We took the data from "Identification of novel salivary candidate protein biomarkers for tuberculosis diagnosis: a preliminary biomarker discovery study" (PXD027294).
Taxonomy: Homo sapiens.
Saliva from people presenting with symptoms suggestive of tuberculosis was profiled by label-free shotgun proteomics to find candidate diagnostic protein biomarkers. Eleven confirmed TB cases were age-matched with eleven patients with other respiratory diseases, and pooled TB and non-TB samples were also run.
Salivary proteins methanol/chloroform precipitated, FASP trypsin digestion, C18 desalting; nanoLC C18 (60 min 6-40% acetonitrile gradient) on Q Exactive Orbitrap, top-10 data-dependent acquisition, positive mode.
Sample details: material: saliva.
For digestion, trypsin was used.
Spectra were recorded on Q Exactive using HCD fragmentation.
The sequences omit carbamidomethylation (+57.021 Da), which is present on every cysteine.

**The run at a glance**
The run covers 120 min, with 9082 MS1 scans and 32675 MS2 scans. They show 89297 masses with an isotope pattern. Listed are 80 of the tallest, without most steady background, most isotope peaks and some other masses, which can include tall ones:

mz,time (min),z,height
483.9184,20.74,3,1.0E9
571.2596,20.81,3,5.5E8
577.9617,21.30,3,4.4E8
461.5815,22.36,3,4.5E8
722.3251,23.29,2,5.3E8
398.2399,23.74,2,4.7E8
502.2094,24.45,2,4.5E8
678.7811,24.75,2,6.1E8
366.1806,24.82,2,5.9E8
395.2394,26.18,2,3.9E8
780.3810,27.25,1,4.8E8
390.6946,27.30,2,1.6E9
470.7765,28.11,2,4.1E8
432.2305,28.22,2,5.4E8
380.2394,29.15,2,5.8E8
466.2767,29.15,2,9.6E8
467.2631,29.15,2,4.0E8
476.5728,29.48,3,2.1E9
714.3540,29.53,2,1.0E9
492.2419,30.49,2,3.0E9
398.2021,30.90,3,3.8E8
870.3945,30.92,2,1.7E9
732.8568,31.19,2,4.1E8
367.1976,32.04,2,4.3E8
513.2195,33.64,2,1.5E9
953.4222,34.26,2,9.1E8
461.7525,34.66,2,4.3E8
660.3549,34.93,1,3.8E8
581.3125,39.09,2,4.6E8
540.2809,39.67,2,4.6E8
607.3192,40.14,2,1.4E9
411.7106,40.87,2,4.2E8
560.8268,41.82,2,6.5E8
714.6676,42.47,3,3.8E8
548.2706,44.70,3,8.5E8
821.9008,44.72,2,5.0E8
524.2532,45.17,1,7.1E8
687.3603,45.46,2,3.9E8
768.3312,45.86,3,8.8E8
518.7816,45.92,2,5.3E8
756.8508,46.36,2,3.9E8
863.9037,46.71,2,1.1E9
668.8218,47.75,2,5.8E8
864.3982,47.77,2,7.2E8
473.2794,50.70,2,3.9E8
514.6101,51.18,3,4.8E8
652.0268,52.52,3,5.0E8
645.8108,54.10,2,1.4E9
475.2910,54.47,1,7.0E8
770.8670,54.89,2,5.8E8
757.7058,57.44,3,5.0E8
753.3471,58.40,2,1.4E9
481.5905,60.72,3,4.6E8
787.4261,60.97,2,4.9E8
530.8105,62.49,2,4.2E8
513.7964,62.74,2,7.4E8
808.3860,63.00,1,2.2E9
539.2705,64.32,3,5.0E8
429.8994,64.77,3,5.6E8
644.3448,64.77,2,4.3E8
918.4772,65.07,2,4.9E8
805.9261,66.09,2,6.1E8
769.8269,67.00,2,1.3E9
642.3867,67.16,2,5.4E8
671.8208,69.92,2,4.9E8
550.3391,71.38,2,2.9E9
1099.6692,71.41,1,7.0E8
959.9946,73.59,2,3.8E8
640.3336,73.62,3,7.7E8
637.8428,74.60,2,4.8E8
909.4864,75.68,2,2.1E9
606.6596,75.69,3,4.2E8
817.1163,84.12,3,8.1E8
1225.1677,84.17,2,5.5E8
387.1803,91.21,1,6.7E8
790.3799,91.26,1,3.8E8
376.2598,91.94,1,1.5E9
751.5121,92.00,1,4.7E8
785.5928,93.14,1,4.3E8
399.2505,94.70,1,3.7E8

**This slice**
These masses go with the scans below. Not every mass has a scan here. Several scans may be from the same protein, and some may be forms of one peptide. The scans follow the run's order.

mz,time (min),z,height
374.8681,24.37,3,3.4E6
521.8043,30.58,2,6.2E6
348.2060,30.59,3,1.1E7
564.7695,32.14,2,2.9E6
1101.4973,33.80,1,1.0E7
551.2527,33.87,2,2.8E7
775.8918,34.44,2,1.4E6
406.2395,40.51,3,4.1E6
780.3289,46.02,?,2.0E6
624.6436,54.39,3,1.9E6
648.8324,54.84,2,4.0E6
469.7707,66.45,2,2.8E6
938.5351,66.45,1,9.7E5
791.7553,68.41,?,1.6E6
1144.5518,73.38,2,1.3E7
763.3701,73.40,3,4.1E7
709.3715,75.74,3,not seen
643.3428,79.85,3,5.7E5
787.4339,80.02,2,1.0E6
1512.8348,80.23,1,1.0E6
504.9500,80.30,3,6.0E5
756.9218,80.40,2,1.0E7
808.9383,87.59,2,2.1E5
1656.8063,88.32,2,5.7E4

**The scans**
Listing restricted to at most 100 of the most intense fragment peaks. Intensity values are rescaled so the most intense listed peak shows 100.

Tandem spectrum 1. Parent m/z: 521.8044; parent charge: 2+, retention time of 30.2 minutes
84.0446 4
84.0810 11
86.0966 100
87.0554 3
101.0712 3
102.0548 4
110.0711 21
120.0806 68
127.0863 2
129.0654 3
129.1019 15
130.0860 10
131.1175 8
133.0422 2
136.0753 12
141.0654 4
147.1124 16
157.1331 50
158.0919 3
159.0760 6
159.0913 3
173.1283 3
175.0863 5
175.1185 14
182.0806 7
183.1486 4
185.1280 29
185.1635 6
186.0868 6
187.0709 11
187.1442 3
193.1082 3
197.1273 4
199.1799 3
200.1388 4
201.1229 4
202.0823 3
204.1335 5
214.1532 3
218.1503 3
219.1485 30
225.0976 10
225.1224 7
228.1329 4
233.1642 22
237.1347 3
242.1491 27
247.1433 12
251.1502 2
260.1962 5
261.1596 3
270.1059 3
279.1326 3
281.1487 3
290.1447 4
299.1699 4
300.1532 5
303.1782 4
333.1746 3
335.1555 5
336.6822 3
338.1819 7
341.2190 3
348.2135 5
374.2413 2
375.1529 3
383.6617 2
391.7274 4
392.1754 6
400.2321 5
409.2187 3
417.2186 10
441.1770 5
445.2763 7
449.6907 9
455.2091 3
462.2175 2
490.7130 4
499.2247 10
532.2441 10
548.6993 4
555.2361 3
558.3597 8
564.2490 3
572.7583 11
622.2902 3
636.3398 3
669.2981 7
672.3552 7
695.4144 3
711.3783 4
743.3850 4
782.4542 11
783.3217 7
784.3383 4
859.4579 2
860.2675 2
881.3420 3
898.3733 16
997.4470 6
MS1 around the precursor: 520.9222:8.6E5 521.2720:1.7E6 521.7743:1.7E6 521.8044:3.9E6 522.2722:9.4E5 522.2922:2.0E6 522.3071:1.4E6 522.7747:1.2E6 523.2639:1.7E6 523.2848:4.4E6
Fragment ions: [(86.0966, "imm L/I"), (120.0806, "imm F"), (233.1642, "a2+"), (110.0711, "imm H"), (147.1124, "y1+"), (129.1019, "y1-H2O+"), (84.0810, "imm K-NH3"), (782.4542, "y7+"), (130.0860, "y1-NH3+"), (558.3597, "y5+"), (445.2763, "y4+"), (338.1819, "int(ISH)"), (260.1962, "y2+"), (348.2135, "y6++"), (391.7274, "y7++"), (299.1699, "int(LAN)"), (409.2187, "int(SHLA)"), (87.0554, "imm N"), (695.4144, "y6+"), (261.1596, "b2+"), (374.2413, "y3+")]
Candidates:
#1 FISHLANIK	fairly confident

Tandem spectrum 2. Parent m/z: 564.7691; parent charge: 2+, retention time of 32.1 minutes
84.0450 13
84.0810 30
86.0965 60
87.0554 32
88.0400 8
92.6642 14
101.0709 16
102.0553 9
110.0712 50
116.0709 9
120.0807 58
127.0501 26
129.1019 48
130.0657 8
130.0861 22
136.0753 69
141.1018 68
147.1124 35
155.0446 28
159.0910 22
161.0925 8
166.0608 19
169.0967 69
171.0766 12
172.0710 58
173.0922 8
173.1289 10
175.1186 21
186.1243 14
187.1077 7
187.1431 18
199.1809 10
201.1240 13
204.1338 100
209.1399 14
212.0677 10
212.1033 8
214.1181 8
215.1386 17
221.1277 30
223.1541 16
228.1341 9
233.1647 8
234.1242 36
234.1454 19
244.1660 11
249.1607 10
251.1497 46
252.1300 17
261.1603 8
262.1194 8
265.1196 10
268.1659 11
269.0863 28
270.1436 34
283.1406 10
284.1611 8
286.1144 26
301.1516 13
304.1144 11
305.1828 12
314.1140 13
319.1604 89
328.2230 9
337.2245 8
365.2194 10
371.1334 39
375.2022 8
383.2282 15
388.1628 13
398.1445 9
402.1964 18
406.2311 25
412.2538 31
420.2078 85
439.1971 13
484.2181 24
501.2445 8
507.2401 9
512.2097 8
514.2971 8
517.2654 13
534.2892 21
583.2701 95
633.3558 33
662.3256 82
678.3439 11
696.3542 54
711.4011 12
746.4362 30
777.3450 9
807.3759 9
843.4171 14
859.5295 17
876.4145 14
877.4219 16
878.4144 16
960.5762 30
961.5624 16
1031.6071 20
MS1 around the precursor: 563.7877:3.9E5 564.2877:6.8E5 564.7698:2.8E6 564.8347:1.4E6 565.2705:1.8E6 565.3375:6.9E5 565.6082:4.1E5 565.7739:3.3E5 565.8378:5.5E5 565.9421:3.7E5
Fragment ions: [(204.1338, "y2+"), (583.2701, "y5+"), (319.1604, "y3+"), (420.2078, "y4+"), (136.0753, "imm Y"), (86.0965, "imm L/I"), (120.0807, "imm F"), (172.0710, "b2+"), (696.3542, "y6+"), (129.1019, "y1-H2O+"), (147.1124, "y1+"), (87.0554, "imm N"), (84.0810, "imm K-NH3"), (155.0446, "b2-NH3+"), (269.0863, "b3-NH3+"), (286.1144, "b3+"), (130.0861, "y1-NH3+"), (402.1964, "y4-H2O+"), (186.1243, "y2-H2O+"), (843.4171, "y7+"), (301.1516, "y3-H2O+"), (678.3439, "y6-H2O+"), (375.2022, "int(NFL)"), (187.1077, "y2-NH3+")]
Candidates:
#1 GNNFLYTN[Deamidated]GK	confident

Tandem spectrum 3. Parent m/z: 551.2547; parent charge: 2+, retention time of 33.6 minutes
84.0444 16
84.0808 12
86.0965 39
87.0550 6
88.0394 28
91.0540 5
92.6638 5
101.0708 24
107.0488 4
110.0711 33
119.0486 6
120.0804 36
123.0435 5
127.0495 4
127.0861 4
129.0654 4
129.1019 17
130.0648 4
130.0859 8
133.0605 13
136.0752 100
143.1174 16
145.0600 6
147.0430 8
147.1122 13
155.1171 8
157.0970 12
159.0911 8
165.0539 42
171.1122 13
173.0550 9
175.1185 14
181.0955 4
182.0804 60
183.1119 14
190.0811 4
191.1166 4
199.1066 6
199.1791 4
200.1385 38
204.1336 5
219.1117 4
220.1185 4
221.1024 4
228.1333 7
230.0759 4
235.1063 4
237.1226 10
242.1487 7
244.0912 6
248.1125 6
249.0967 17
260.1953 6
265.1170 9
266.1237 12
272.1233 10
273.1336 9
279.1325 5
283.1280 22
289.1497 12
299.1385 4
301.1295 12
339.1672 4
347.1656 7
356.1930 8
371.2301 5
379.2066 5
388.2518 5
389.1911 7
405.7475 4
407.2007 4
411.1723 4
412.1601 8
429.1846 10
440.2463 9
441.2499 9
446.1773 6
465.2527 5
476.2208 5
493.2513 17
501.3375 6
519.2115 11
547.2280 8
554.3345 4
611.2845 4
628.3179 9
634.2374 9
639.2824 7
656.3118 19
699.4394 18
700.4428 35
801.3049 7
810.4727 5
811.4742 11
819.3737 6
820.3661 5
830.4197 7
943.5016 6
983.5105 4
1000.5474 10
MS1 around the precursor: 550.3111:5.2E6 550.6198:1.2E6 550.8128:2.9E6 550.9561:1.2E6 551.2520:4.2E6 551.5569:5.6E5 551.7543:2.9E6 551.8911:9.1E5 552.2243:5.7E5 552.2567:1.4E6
Fragment ions: [(136.0752, "imm Y"), (182.0804, "y1+"), (86.0965, "imm L/I"), (200.1385, "a2+"), (110.0711, "imm H"), (101.0708, "imm Q"), (283.1280, "y2+"), (656.3118, "b5+"), (493.2513, "b4+"), (84.0444, "imm Q-NH3"), (429.1846, "int(QHY)"), (628.3179, "a5+"), (265.1170, "y2-H2O+"), (356.1930, "b3+"), (228.1333, "b2+"), (639.2824, "b5-NH3+"), (87.0550, "a1+"), (819.3737, "b6+"), (465.2527, "a4+"), (476.2208, "b4-NH3+"), (379.2066, "int(LQH)"), (339.1672, "b3-NH3+")]
Candidates:
#1 NLQHYYTY	confident

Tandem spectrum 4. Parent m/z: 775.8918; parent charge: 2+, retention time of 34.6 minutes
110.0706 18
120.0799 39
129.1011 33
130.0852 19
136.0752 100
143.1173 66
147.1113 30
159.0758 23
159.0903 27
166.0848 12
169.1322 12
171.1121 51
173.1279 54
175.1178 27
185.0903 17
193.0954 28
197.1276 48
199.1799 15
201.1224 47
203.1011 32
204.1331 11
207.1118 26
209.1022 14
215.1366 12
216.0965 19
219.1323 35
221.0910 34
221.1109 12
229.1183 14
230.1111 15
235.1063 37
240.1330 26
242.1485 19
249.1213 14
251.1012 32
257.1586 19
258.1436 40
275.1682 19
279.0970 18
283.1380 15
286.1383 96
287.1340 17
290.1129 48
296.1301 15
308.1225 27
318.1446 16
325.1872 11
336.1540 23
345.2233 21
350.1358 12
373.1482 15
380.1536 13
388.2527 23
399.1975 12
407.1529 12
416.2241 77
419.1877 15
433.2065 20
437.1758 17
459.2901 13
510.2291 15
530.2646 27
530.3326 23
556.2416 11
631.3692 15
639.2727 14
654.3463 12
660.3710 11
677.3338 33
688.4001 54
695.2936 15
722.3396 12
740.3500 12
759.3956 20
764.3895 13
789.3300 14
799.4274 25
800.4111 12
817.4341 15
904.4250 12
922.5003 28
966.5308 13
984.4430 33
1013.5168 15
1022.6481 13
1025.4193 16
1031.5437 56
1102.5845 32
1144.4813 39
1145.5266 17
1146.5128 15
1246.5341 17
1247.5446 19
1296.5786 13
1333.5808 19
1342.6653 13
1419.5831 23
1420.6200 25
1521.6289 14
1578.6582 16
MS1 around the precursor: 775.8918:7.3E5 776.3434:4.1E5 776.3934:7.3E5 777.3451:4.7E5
Fragment ions: [(136.0752, "imm Y"), (286.1383, "b3+"), (143.1173, "a2+"), (1031.5437, "y10+"), (688.4001, "y7+"), (171.1121, "b2+"), (258.1436, "a3+"), (129.1011, "y1-H2O+"), (1102.5845, "y11+"), (147.1113, "y1+"), (799.4274, "y8-NH3+"), (388.2527, "y3+"), (530.3326, "y5+"), (275.1682, "y2+"), (130.0852, "y1-NH3+"), (257.1586, "y2-H2O+"), (1145.5266, "b12-H2O+"), (287.1340, "int(ASQ)"), (631.3692, "y6+"), (1013.5168, "y10-H2O+"), (1146.5128, "b12-NH3+"), (230.1111, "int(GTA)"), (459.2901, "y4+"), (350.1358, "int(DYA)")]
Candidates:
#1 GLDYASQQGTAALQK	confident

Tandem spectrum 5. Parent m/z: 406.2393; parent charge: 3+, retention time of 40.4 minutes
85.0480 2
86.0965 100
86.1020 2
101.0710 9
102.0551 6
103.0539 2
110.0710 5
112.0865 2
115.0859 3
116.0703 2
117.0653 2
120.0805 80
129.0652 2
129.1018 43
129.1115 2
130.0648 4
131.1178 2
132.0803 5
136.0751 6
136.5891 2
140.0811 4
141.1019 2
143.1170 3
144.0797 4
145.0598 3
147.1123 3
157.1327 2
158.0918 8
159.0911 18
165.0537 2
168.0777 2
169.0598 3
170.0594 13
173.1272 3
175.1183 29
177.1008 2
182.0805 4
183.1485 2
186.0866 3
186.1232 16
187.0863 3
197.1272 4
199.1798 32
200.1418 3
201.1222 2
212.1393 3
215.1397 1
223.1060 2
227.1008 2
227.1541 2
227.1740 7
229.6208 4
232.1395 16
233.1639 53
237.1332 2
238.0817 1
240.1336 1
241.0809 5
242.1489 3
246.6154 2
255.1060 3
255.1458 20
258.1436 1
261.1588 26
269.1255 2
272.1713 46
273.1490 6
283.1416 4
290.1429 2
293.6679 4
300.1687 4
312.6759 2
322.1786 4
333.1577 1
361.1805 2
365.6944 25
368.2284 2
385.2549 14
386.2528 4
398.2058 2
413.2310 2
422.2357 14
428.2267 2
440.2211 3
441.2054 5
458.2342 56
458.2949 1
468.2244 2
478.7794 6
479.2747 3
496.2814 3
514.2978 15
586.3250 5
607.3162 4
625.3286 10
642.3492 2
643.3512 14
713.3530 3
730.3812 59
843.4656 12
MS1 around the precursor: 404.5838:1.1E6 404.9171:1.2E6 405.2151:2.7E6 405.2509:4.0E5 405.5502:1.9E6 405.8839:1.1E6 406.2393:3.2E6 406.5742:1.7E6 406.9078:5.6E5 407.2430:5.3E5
Fragment ions: none
Candidates: unidentified

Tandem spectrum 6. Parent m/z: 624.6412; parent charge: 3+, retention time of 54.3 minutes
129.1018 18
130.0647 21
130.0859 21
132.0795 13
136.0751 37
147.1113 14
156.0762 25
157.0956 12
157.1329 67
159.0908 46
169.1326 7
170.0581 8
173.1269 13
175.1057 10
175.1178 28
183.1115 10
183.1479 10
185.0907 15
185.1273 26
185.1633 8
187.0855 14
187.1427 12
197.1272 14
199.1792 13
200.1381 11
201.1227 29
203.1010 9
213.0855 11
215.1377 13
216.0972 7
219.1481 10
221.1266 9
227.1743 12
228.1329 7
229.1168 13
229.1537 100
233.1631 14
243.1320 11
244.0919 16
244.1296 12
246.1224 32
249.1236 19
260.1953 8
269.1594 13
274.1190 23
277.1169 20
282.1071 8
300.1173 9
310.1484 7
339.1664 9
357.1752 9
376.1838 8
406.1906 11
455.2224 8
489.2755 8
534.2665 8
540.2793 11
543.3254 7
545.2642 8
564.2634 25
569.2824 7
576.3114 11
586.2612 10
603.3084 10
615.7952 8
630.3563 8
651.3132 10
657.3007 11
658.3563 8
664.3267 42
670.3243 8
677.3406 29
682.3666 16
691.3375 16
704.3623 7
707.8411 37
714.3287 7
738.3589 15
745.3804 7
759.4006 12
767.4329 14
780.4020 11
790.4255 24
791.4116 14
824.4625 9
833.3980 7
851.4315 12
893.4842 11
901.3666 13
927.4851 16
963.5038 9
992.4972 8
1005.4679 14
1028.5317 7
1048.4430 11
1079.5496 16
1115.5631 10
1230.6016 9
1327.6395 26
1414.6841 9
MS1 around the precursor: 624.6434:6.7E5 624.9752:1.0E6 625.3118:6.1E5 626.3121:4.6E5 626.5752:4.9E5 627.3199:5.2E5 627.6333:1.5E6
Fragment ions: [(157.1329, "a2+"), (159.0908, "imm W"), (664.3267, "y13++"), (707.8411, "y14++"), (677.3406, "y7+"), (185.1273, "b2+"), (1327.6395, "y13+"), (564.2634, "y6+"), (790.4255, "y8+"), (274.1190, "y6-NH3++"), (130.0859, "y1-NH3+"), (129.1018, "y1-H2O+"), (927.4851, "y9+"), (147.1113, "y1+"), (244.1296, "y2-H2O+"), (406.1906, "y4+"), (1115.5631, "y11+"), (1414.6841, "y14+"), (300.1173, "int(SPD)"), (1230.6016, "y12+"), (615.7952, "y12++"), (282.1071, "int(SPD-H2O)"), (545.2642, "b5+"), (1028.5317, "y10+"), (216.0972, "int(ASG)")]
Candidates:
#1 AISWSPDSTHLLSASGDK	confident

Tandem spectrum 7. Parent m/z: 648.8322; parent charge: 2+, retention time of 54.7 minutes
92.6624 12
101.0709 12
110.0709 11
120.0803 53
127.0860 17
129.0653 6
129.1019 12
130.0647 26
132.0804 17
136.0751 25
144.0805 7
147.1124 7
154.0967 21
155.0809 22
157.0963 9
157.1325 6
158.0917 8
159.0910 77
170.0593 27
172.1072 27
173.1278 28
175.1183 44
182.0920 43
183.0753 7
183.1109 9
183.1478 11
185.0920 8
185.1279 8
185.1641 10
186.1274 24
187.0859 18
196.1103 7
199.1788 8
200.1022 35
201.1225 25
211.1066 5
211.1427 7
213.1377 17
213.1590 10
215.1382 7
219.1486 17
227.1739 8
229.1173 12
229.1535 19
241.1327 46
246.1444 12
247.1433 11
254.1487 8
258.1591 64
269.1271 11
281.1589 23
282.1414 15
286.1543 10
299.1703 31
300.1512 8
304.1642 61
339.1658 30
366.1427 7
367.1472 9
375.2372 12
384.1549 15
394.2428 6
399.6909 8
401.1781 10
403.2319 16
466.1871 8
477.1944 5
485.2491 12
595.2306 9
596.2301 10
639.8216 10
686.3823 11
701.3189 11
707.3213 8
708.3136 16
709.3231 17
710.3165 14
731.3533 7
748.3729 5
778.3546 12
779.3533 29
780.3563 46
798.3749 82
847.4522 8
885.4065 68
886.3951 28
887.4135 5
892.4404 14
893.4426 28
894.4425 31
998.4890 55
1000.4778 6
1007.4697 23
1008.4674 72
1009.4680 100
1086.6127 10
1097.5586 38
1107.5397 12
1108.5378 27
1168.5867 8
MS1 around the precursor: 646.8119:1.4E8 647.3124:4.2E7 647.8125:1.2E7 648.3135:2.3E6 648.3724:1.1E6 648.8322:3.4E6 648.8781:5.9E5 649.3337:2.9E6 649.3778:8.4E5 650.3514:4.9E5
Fragment ions: [(798.3749, "y6+"), (885.4065, "y7+"), (998.4890, "y8+"), (120.0803, "imm F"), (175.1183, "y1+"), (182.0920, "b2-H2O+"), (1097.5586, "y9+"), (200.1022, "b2+"), (299.1703, "b3+"), (172.1072, "a2+"), (136.0751, "imm Y"), (281.1589, "b3-H2O+"), (282.1414, "b3-NH3+"), (485.2491, "y3+"), (101.0709, "a1+"), (701.3189, "y5+"), (639.8216, "parent-H2O++"), (1168.5867, "y10+"), (399.6909, "y6++"), (158.0917, "y1-NH3+"), (183.0753, "b2-NH3+"), (394.2428, "b4-H2O+"), (477.1944, "int(PSEY)")]
Candidates:
#1 QAVLSPSEYFR	confident

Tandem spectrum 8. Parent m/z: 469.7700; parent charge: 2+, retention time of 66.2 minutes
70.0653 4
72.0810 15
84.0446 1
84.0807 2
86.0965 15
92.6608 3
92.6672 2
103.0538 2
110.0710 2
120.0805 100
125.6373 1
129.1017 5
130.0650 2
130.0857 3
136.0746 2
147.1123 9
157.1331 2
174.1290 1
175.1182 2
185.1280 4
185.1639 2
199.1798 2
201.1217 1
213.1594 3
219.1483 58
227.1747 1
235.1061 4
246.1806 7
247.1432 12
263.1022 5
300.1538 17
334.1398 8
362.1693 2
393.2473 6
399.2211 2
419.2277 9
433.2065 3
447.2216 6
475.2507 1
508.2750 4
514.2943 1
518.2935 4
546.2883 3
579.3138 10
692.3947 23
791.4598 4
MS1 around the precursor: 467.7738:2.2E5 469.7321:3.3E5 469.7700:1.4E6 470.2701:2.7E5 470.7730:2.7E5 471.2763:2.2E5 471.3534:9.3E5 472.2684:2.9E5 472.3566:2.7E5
Fragment ions: [(120.0805, "imm F"), (219.1483, "a2+"), (692.3947, "y6+"), (300.1538, "int(LAD)"), (86.0965, "imm L/I"), (72.0810, "imm V"), (247.1432, "b2+"), (579.3138, "y5+"), (147.1123, "y1+"), (334.1398, "int(ADF)"), (246.1806, "y2+"), (447.2216, "int(LADF)"), (393.2473, "y3+"), (129.1017, "y1-H2O+"), (263.1022, "int(DF)"), (791.4598, "y7+"), (508.2750, "y4+"), (185.1280, "int(LA)"), (518.2935, "a5+"), (235.1061, "int(DF-CO)"), (130.0857, "y1-NH3+"), (546.2883, "b5+"), (433.2065, "int(ADFV)"), (213.1594, "int(VL)"), (185.1639, "int(VL-CO)"), (157.1331, "int(LA-CO)"), (84.0807, "imm K-NH3"), (362.1693, "int(DFV)"), (399.2211, "int(VLAD)")]
Candidates:
#1 FVLADFVK	confident

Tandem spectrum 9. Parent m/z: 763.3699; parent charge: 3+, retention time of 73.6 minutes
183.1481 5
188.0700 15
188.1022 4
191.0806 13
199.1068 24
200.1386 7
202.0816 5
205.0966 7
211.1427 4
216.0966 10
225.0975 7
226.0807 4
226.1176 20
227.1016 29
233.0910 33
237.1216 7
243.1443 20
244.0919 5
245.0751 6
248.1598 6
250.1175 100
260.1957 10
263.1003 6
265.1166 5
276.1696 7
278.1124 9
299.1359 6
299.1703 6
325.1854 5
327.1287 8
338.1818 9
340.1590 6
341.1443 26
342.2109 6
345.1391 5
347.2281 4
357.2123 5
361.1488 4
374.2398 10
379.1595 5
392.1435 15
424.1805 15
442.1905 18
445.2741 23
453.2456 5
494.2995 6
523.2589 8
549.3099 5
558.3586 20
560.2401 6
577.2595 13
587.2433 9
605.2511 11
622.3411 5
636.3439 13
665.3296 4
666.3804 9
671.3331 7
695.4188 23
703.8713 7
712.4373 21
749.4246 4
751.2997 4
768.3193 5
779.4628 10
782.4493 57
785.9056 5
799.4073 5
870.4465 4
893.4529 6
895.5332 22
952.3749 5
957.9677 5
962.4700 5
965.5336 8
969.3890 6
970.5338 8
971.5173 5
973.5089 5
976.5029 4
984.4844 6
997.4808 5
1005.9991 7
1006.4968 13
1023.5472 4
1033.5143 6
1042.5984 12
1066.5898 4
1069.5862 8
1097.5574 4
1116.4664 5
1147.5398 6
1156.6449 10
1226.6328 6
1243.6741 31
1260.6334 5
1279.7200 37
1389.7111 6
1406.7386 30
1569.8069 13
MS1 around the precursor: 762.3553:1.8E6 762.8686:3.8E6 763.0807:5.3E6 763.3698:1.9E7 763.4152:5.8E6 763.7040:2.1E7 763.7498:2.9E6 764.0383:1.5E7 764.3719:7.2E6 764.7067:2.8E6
Against scan 1, the neutral mass is about 1245.49 Da heavier. Shared peaks include scan 1's y2+, y3+, y4+, y5+, y6+ and y7+.
Fragment ions: [(250.1175, "a2+"), (782.4493, "y7+"), (1243.6741, "y11+"), (1406.7386, "y12+"), (341.1443, "int(PEN)"), (695.4188, "y6+"), (445.2741, "y4+"), (895.5332, "y8+"), (558.3586, "y5+"), (442.1905, "int(PENT)"), (1006.4968, "y17++ isotope"), (1569.8069, "y13+"), (1042.5984, "y9+"), (605.2511, "int(PENTY)"), (374.2398, "y3+"), (1156.6449, "y10+"), (260.1957, "y2+"), (338.1818, "int(ISH)"), (278.1124, "b2+"), (327.1287, "int(ENT-H2O)"), (703.8713, "y12++"), (1005.9991, "y17++"), (299.1703, "int(LAN)"), (1389.7111, "y12-NH3+"), (768.3193, "int(PENTYY)"), (379.1595, "int(NTY)"), (622.3411, "y11++"), (997.4808, "y17-NH3++"), (345.1391, "int(ENT)"), (357.2123, "y3-NH3+"), (361.1488, "int(NTY-H2O)")]
Candidates:
#1 NYPENTYYSNFISHLANIK	confident

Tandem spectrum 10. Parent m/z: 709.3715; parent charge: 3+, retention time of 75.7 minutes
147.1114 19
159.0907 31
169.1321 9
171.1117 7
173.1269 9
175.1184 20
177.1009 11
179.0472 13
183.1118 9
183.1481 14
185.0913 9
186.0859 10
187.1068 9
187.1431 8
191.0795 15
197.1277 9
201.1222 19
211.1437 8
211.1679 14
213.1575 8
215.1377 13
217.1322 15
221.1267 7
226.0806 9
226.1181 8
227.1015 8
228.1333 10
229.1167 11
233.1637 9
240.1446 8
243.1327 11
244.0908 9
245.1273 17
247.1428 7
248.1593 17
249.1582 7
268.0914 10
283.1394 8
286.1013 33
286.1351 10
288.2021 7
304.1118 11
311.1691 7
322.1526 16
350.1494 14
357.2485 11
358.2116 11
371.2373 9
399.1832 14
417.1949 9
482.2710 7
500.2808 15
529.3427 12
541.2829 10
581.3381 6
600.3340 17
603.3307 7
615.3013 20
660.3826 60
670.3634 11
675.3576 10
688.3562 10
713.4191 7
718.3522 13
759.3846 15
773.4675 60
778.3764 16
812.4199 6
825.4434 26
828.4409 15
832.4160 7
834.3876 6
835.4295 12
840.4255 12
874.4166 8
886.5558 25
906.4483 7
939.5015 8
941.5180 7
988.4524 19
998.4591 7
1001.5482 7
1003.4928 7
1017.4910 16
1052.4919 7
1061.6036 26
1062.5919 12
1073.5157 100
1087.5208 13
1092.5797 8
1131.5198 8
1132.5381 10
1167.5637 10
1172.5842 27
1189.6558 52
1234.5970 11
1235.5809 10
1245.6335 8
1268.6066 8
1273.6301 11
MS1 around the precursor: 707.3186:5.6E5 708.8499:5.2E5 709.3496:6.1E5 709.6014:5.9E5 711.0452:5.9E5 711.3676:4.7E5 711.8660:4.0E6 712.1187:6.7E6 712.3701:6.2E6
Fragment ions: [(825.4434, "y7+"), (175.1184, "y1+"), (615.3013, "y5+"), (500.2808, "y4+"), (371.2373, "y3+"), (482.2710, "b4+"), (581.3381, "b5+")]
Candidates:
#1 K[Carbamyl]PVNVQMLFSNPLDEPVR	tentative

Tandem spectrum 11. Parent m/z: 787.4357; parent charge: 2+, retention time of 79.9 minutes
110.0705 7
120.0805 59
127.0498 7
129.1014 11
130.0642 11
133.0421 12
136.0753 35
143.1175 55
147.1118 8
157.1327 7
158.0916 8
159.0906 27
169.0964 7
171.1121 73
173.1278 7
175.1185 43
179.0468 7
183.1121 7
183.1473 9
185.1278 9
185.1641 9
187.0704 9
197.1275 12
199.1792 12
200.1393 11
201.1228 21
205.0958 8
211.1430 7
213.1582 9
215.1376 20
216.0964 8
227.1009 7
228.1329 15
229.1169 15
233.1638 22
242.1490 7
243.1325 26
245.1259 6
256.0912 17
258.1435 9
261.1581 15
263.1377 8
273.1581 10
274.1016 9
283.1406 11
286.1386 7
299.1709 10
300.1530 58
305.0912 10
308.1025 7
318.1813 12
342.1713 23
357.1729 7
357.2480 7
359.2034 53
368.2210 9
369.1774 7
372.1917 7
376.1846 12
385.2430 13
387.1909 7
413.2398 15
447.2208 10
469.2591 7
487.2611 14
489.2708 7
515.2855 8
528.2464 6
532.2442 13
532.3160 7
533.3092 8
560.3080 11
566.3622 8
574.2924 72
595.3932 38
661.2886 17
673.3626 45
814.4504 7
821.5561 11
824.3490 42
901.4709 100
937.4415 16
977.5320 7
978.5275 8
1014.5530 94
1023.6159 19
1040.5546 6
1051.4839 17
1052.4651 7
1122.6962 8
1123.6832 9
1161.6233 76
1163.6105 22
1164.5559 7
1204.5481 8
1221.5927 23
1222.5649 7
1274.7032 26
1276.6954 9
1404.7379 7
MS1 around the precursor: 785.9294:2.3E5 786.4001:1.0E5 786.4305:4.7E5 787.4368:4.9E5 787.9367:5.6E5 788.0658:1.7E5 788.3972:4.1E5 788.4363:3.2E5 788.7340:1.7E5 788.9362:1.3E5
Fragment ions: [(901.4709, "y8+"), (1014.5530, "y9+"), (1161.6233, "y10+"), (171.1121, "b2+"), (574.2924, "y5+"), (120.0805, "imm F"), (300.1530, "b3+"), (143.1175, "a2+"), (359.2034, "y3+"), (673.3626, "y6+"), (175.1185, "y1+"), (1274.7032, "y11+"), (243.1325, "int(LE)"), (233.1638, "int(LF-CO)"), (201.1228, "int(LD-CO)"), (215.1376, "int(LE-CO)"), (413.2398, "b4+"), (229.1169, "int(LD)"), (261.1581, "int(LF)"), (487.2611, "y4+"), (385.2430, "a4+"), (376.1846, "int(FLD)"), (560.3080, "b5+"), (185.1641, "int(LV-CO)"), (213.1582, "int(LV)"), (216.0964, "int(SQ)"), (158.0916, "y1-NH3+"), (489.2708, "int(LFLD)"), (245.1259, "y2-NH3+")]
Candidates:
#1 GLELFLDLVSQPSR	confident

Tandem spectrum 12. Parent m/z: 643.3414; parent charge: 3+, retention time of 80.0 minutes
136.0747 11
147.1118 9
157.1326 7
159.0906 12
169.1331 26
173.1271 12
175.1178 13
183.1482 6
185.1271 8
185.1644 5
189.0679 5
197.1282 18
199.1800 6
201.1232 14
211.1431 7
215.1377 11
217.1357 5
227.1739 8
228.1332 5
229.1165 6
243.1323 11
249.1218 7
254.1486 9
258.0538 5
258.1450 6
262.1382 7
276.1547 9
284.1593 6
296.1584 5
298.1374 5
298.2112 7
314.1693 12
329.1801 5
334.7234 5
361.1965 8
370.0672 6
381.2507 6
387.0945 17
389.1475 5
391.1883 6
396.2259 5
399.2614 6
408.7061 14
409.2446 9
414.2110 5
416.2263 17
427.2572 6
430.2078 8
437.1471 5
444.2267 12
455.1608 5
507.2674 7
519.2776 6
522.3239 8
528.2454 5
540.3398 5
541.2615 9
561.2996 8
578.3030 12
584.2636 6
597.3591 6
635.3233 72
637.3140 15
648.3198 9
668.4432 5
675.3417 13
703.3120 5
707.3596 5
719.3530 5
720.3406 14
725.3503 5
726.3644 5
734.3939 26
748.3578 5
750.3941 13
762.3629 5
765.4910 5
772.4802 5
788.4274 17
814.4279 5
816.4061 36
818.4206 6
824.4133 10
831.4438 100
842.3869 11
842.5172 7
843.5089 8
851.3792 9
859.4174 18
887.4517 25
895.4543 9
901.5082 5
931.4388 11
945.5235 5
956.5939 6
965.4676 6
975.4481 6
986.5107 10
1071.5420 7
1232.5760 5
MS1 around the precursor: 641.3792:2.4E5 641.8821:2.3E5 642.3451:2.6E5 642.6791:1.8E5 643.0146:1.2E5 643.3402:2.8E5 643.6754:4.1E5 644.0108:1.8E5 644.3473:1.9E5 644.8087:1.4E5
Fragment ions: none
Candidates: unassigned

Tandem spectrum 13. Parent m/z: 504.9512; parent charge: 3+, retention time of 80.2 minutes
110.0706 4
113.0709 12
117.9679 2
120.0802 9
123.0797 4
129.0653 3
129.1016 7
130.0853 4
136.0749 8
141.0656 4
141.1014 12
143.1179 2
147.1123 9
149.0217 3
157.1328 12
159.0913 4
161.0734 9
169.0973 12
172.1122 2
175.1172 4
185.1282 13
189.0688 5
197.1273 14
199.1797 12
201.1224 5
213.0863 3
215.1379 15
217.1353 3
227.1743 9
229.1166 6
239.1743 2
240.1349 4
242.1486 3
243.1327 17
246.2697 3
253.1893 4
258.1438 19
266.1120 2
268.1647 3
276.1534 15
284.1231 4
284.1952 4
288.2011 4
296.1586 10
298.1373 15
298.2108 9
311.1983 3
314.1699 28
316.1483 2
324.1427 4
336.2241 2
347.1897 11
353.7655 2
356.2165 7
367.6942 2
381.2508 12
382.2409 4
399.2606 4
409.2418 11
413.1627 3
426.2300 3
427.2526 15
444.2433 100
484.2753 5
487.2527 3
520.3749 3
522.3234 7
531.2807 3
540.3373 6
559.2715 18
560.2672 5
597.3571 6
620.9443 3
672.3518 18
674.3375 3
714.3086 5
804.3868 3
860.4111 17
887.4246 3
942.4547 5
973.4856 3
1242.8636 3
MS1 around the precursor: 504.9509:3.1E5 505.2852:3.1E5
Fragment ions: [(444.2433, "y4+"), (314.1699, "b3+"), (258.1438, "y2-H2O+"), (672.3518, "y6+"), (559.2715, "y5+"), (860.4111, "y8+"), (243.1327, "b2+"), (276.1534, "y2+"), (427.2526, "b4+"), (298.1373, "int(PAE)"), (215.1379, "a2+"), (185.1282, "int(LA)"), (199.1797, "int(IL-CO)"), (157.1328, "int(LA-CO)"), (141.1014, "int(PA-CO)"), (169.0973, "int(PA)"), (347.1897, "y3+"), (409.2418, "b4-H2O+"), (296.1586, "b3-H2O+"), (298.2108, "int(LAI)"), (227.1743, "int(IL)"), (147.1123, "y1+"), (161.0734, "int(GM-CO)"), (129.1016, "y1-H2O+"), (522.3234, "b5-H2O+"), (540.3373, "b5+"), (229.1166, "int(LD)"), (189.0688, "int(GM)"), (201.1224, "int(LD-CO)"), (130.0853, "y1-NH3+"), (284.1952, "int(LLG)"), (284.1231, "int(DPA)"), (399.2606, "a4+"), (426.2300, "y4-H2O+"), (413.1627, "int(DPAE)"), (487.2527, "y9++"), (213.0863, "int(DP)")]
Candidates:
#1 ELAILLGMLDPAEK	confident

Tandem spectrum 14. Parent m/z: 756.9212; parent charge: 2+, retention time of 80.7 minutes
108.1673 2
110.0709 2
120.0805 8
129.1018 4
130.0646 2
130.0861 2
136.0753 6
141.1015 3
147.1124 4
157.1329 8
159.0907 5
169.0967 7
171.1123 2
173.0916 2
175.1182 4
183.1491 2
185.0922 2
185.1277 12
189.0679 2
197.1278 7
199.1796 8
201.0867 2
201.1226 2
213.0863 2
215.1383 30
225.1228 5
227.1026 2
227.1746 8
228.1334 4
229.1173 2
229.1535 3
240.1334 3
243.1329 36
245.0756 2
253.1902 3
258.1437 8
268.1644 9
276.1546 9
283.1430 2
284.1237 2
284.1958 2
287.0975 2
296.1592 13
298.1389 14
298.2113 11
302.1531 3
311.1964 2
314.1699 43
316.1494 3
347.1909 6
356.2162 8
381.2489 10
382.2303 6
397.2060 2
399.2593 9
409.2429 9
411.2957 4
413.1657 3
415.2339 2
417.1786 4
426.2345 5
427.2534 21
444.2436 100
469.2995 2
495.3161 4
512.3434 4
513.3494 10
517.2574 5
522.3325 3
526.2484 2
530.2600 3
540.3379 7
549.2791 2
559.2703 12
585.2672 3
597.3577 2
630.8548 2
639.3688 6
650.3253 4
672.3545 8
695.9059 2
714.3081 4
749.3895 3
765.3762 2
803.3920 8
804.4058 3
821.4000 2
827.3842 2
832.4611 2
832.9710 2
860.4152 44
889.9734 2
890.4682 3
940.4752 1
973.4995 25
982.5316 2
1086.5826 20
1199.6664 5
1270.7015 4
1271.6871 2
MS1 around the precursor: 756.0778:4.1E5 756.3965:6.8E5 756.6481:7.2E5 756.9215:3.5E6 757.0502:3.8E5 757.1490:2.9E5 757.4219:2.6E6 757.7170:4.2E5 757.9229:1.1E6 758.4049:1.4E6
Same neutral mass as scan 13, in a different charge state and at about the same time. Recurring here: that scan's b5+, y1+, y2+, y3+, y4+, y5+, y6+ and y8+.
Fragment ions: [(444.2436, "y4+"), (860.4152, "y8+"), (314.1699, "b3+"), (243.1329, "b2+"), (215.1383, "a2+"), (973.4995, "y9+"), (427.2534, "b4+"), (1086.5826, "y10+"), (298.1389, "int(PAE)"), (296.1592, "b3-H2O+"), (559.2703, "y5+"), (185.1277, "int(LA)"), (298.2113, "int(LAI)"), (409.2429, "b4-H2O+"), (276.1546, "y2+"), (399.2593, "a4+"), (157.1329, "int(LA-CO)"), (199.1796, "int(IL-CO)"), (227.1746, "int(IL)"), (803.3920, "y7+"), (258.1437, "y2-H2O+"), (672.3545, "y6+"), (540.3379, "b5+"), (169.0967, "int(PA)"), (347.1909, "y3+"), (225.1228, "b2-H2O+"), (1199.6664, "y11+"), (426.2345, "y4-H2O+"), (129.1018, "y1-H2O+"), (147.1124, "y1+"), (512.3434, "a5+"), (1270.7015, "y12+"), (417.1786, "int(GMLD)"), (411.2957, "int(LAIL)"), (141.1015, "int(PA-CO)"), (413.1657, "int(DPAE)"), (302.1531, "int(LGM)"), (284.1958, "int(LLG)"), (201.0867, "int(AE)"), (284.1237, "int(DPA)"), (201.1226, "int(LD-CO)"), (173.0916, "int(AE-CO)"), (213.0863, "int(DP)"), (185.0922, "int(DP-CO)"), (189.0679, "int(GM)"), (171.1123, "int(LG)"), (130.0861, "y1-NH3+"), (415.2339, "int(LLGM)"), (397.2060, "int(LDPA)"), (229.1173, "int(LD)")]
Candidates:
#1 ELAILLGMLDPAEK	confident

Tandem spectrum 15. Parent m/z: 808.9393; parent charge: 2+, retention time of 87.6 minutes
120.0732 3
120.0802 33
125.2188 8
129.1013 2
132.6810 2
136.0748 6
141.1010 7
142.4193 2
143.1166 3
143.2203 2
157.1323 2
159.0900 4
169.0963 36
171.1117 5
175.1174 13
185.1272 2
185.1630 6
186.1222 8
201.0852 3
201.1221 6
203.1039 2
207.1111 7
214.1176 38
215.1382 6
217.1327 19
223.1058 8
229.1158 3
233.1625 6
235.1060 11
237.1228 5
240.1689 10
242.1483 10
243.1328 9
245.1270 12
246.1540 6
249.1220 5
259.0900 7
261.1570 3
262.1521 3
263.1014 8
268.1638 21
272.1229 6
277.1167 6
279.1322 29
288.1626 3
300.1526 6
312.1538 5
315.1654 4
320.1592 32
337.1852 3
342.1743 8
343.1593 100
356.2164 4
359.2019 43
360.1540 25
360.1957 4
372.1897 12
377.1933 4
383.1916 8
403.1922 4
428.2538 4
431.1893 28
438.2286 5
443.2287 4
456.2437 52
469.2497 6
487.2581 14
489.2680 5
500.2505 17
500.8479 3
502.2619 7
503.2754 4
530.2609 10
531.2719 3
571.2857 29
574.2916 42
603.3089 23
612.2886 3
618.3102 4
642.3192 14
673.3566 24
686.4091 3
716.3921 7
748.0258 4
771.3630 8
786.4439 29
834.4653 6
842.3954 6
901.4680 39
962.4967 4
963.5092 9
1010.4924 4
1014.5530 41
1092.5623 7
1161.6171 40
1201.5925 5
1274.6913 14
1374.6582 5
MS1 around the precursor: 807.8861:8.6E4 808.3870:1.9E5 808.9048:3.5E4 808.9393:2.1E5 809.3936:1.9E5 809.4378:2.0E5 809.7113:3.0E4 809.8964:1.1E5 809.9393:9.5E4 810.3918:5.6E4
Relative to scan 11, the neutral mass is about 43.01 Da heavier. Recurring here: scan 11's y3+, y4+, y5+, y6+, y8+, y9+, y10+ and y11+. Shifted by that mass: that scan's b2+ to 214.1176, b3+ to 343.1593, b4+ to 456.2437, b5+ to 603.3089.
Fragment ions: [(343.1593, "b3+"), (456.2437, "b4+"), (359.2019, "y3+"), (574.2916, "y5+"), (1014.5530, "y9+"), (1161.6171, "y10+"), (901.4680, "y8+"), (214.1176, "b2+"), (120.0802, "imm F"), (786.4439, "y7+"), (673.3566, "y6+"), (603.3089, "b5+"), (1274.6913, "y11+"), (487.2581, "y4+"), (175.1174, "y1+"), (245.1270, "y2-NH3+"), (243.1328, "int(LE)"), (186.1222, "a2+"), (342.1743, "y3-NH3+"), (716.3921, "b6+"), (215.1382, "int(LE-CO)"), (233.1625, "int(LF-CO)"), (201.1221, "int(LD-CO)"), (469.2497, "y4-H2O+"), (489.2680, "int(LFLD)"), (438.2286, "b4-H2O+"), (315.1654, "a3+"), (356.2164, "int(LEL)"), (261.1570, "int(LF)"), (262.1521, "y2+"), (229.1158, "int(LD)")]
Candidates:
#1 [Carbamyl]-GLELFLDLVSQPSR	fairly confident

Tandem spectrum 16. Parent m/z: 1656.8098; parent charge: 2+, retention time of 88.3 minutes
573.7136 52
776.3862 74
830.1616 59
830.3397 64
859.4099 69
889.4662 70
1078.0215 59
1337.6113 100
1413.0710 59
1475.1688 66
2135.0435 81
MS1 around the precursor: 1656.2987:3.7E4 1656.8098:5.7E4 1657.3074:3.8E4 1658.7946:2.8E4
Fragment ions: [(1337.6113, "y13+"), (776.3862, "y8+"), (889.4662, "y9+"), (830.3397, "b8+")]
Candidates:
#1 ATGEDENILFSPLSIALAMGMMELGAQGSTQK selected as M+2	tentative

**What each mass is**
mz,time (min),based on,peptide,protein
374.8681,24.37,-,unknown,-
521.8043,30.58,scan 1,FISHLANIK,CA6
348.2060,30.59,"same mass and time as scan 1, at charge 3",FISHLANIK,CA6
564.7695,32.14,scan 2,GNNFLYTN[Deamidated]GK,WDR1
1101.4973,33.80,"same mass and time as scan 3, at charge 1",NLQHYYTY,CA6
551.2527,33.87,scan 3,NLQHYYTY,CA6
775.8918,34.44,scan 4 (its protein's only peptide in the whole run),GLDYASQQGTAALQK,BPI (rests on one peptide)
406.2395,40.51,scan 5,unknown,-
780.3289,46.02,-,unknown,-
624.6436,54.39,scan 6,AISWSPDSTHLLSASGDK,WDR1
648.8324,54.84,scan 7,QAVLSPSEYFR,FCGBP
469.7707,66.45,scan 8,FVLADFVK,CA6
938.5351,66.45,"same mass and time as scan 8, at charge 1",FVLADFVK,CA6
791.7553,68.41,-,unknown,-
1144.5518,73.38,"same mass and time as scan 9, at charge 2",NYPENTYYSNFISHLANIK,CA6
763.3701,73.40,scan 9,NYPENTYYSNFISHLANIK,CA6
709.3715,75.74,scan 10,K[Carbamyl]PVNVQMLFSNPLDEPVR (only a guess),"TGM3, if the peptide is right"
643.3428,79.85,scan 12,unknown,-
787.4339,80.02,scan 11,GLELFLDLVSQPSR,GSTT2B (or a close relative)
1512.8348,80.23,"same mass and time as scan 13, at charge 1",ELAILLGMLDPAEK,PRDX6
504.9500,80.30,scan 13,ELAILLGMLDPAEK,PRDX6
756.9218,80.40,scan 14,ELAILLGMLDPAEK,PRDX6
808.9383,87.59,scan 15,[Carbamyl]-GLELFLDLVSQPSR,GSTT2B (or a close relative)
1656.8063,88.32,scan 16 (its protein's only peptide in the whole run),ATGEDENILFSPLSIALAMGMMELGAQGSTQK selected as M+2 (uncertain),"SERPINI1, if the peptide is right (rests on one peptide)"

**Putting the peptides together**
- Scans 1, 3, 8 and 9: 4 peptides of Carbonic anhydrase 6 (CA6, P23280). These scans cover residues 170-188, 208-215 and 231-238 of its 308 residues.
- Scans 2 and 6: 2 peptides of WD repeat-containing protein 1 (WDR1, O75083). These scans cover residues 29-38 and 239-256 of its 606 residues.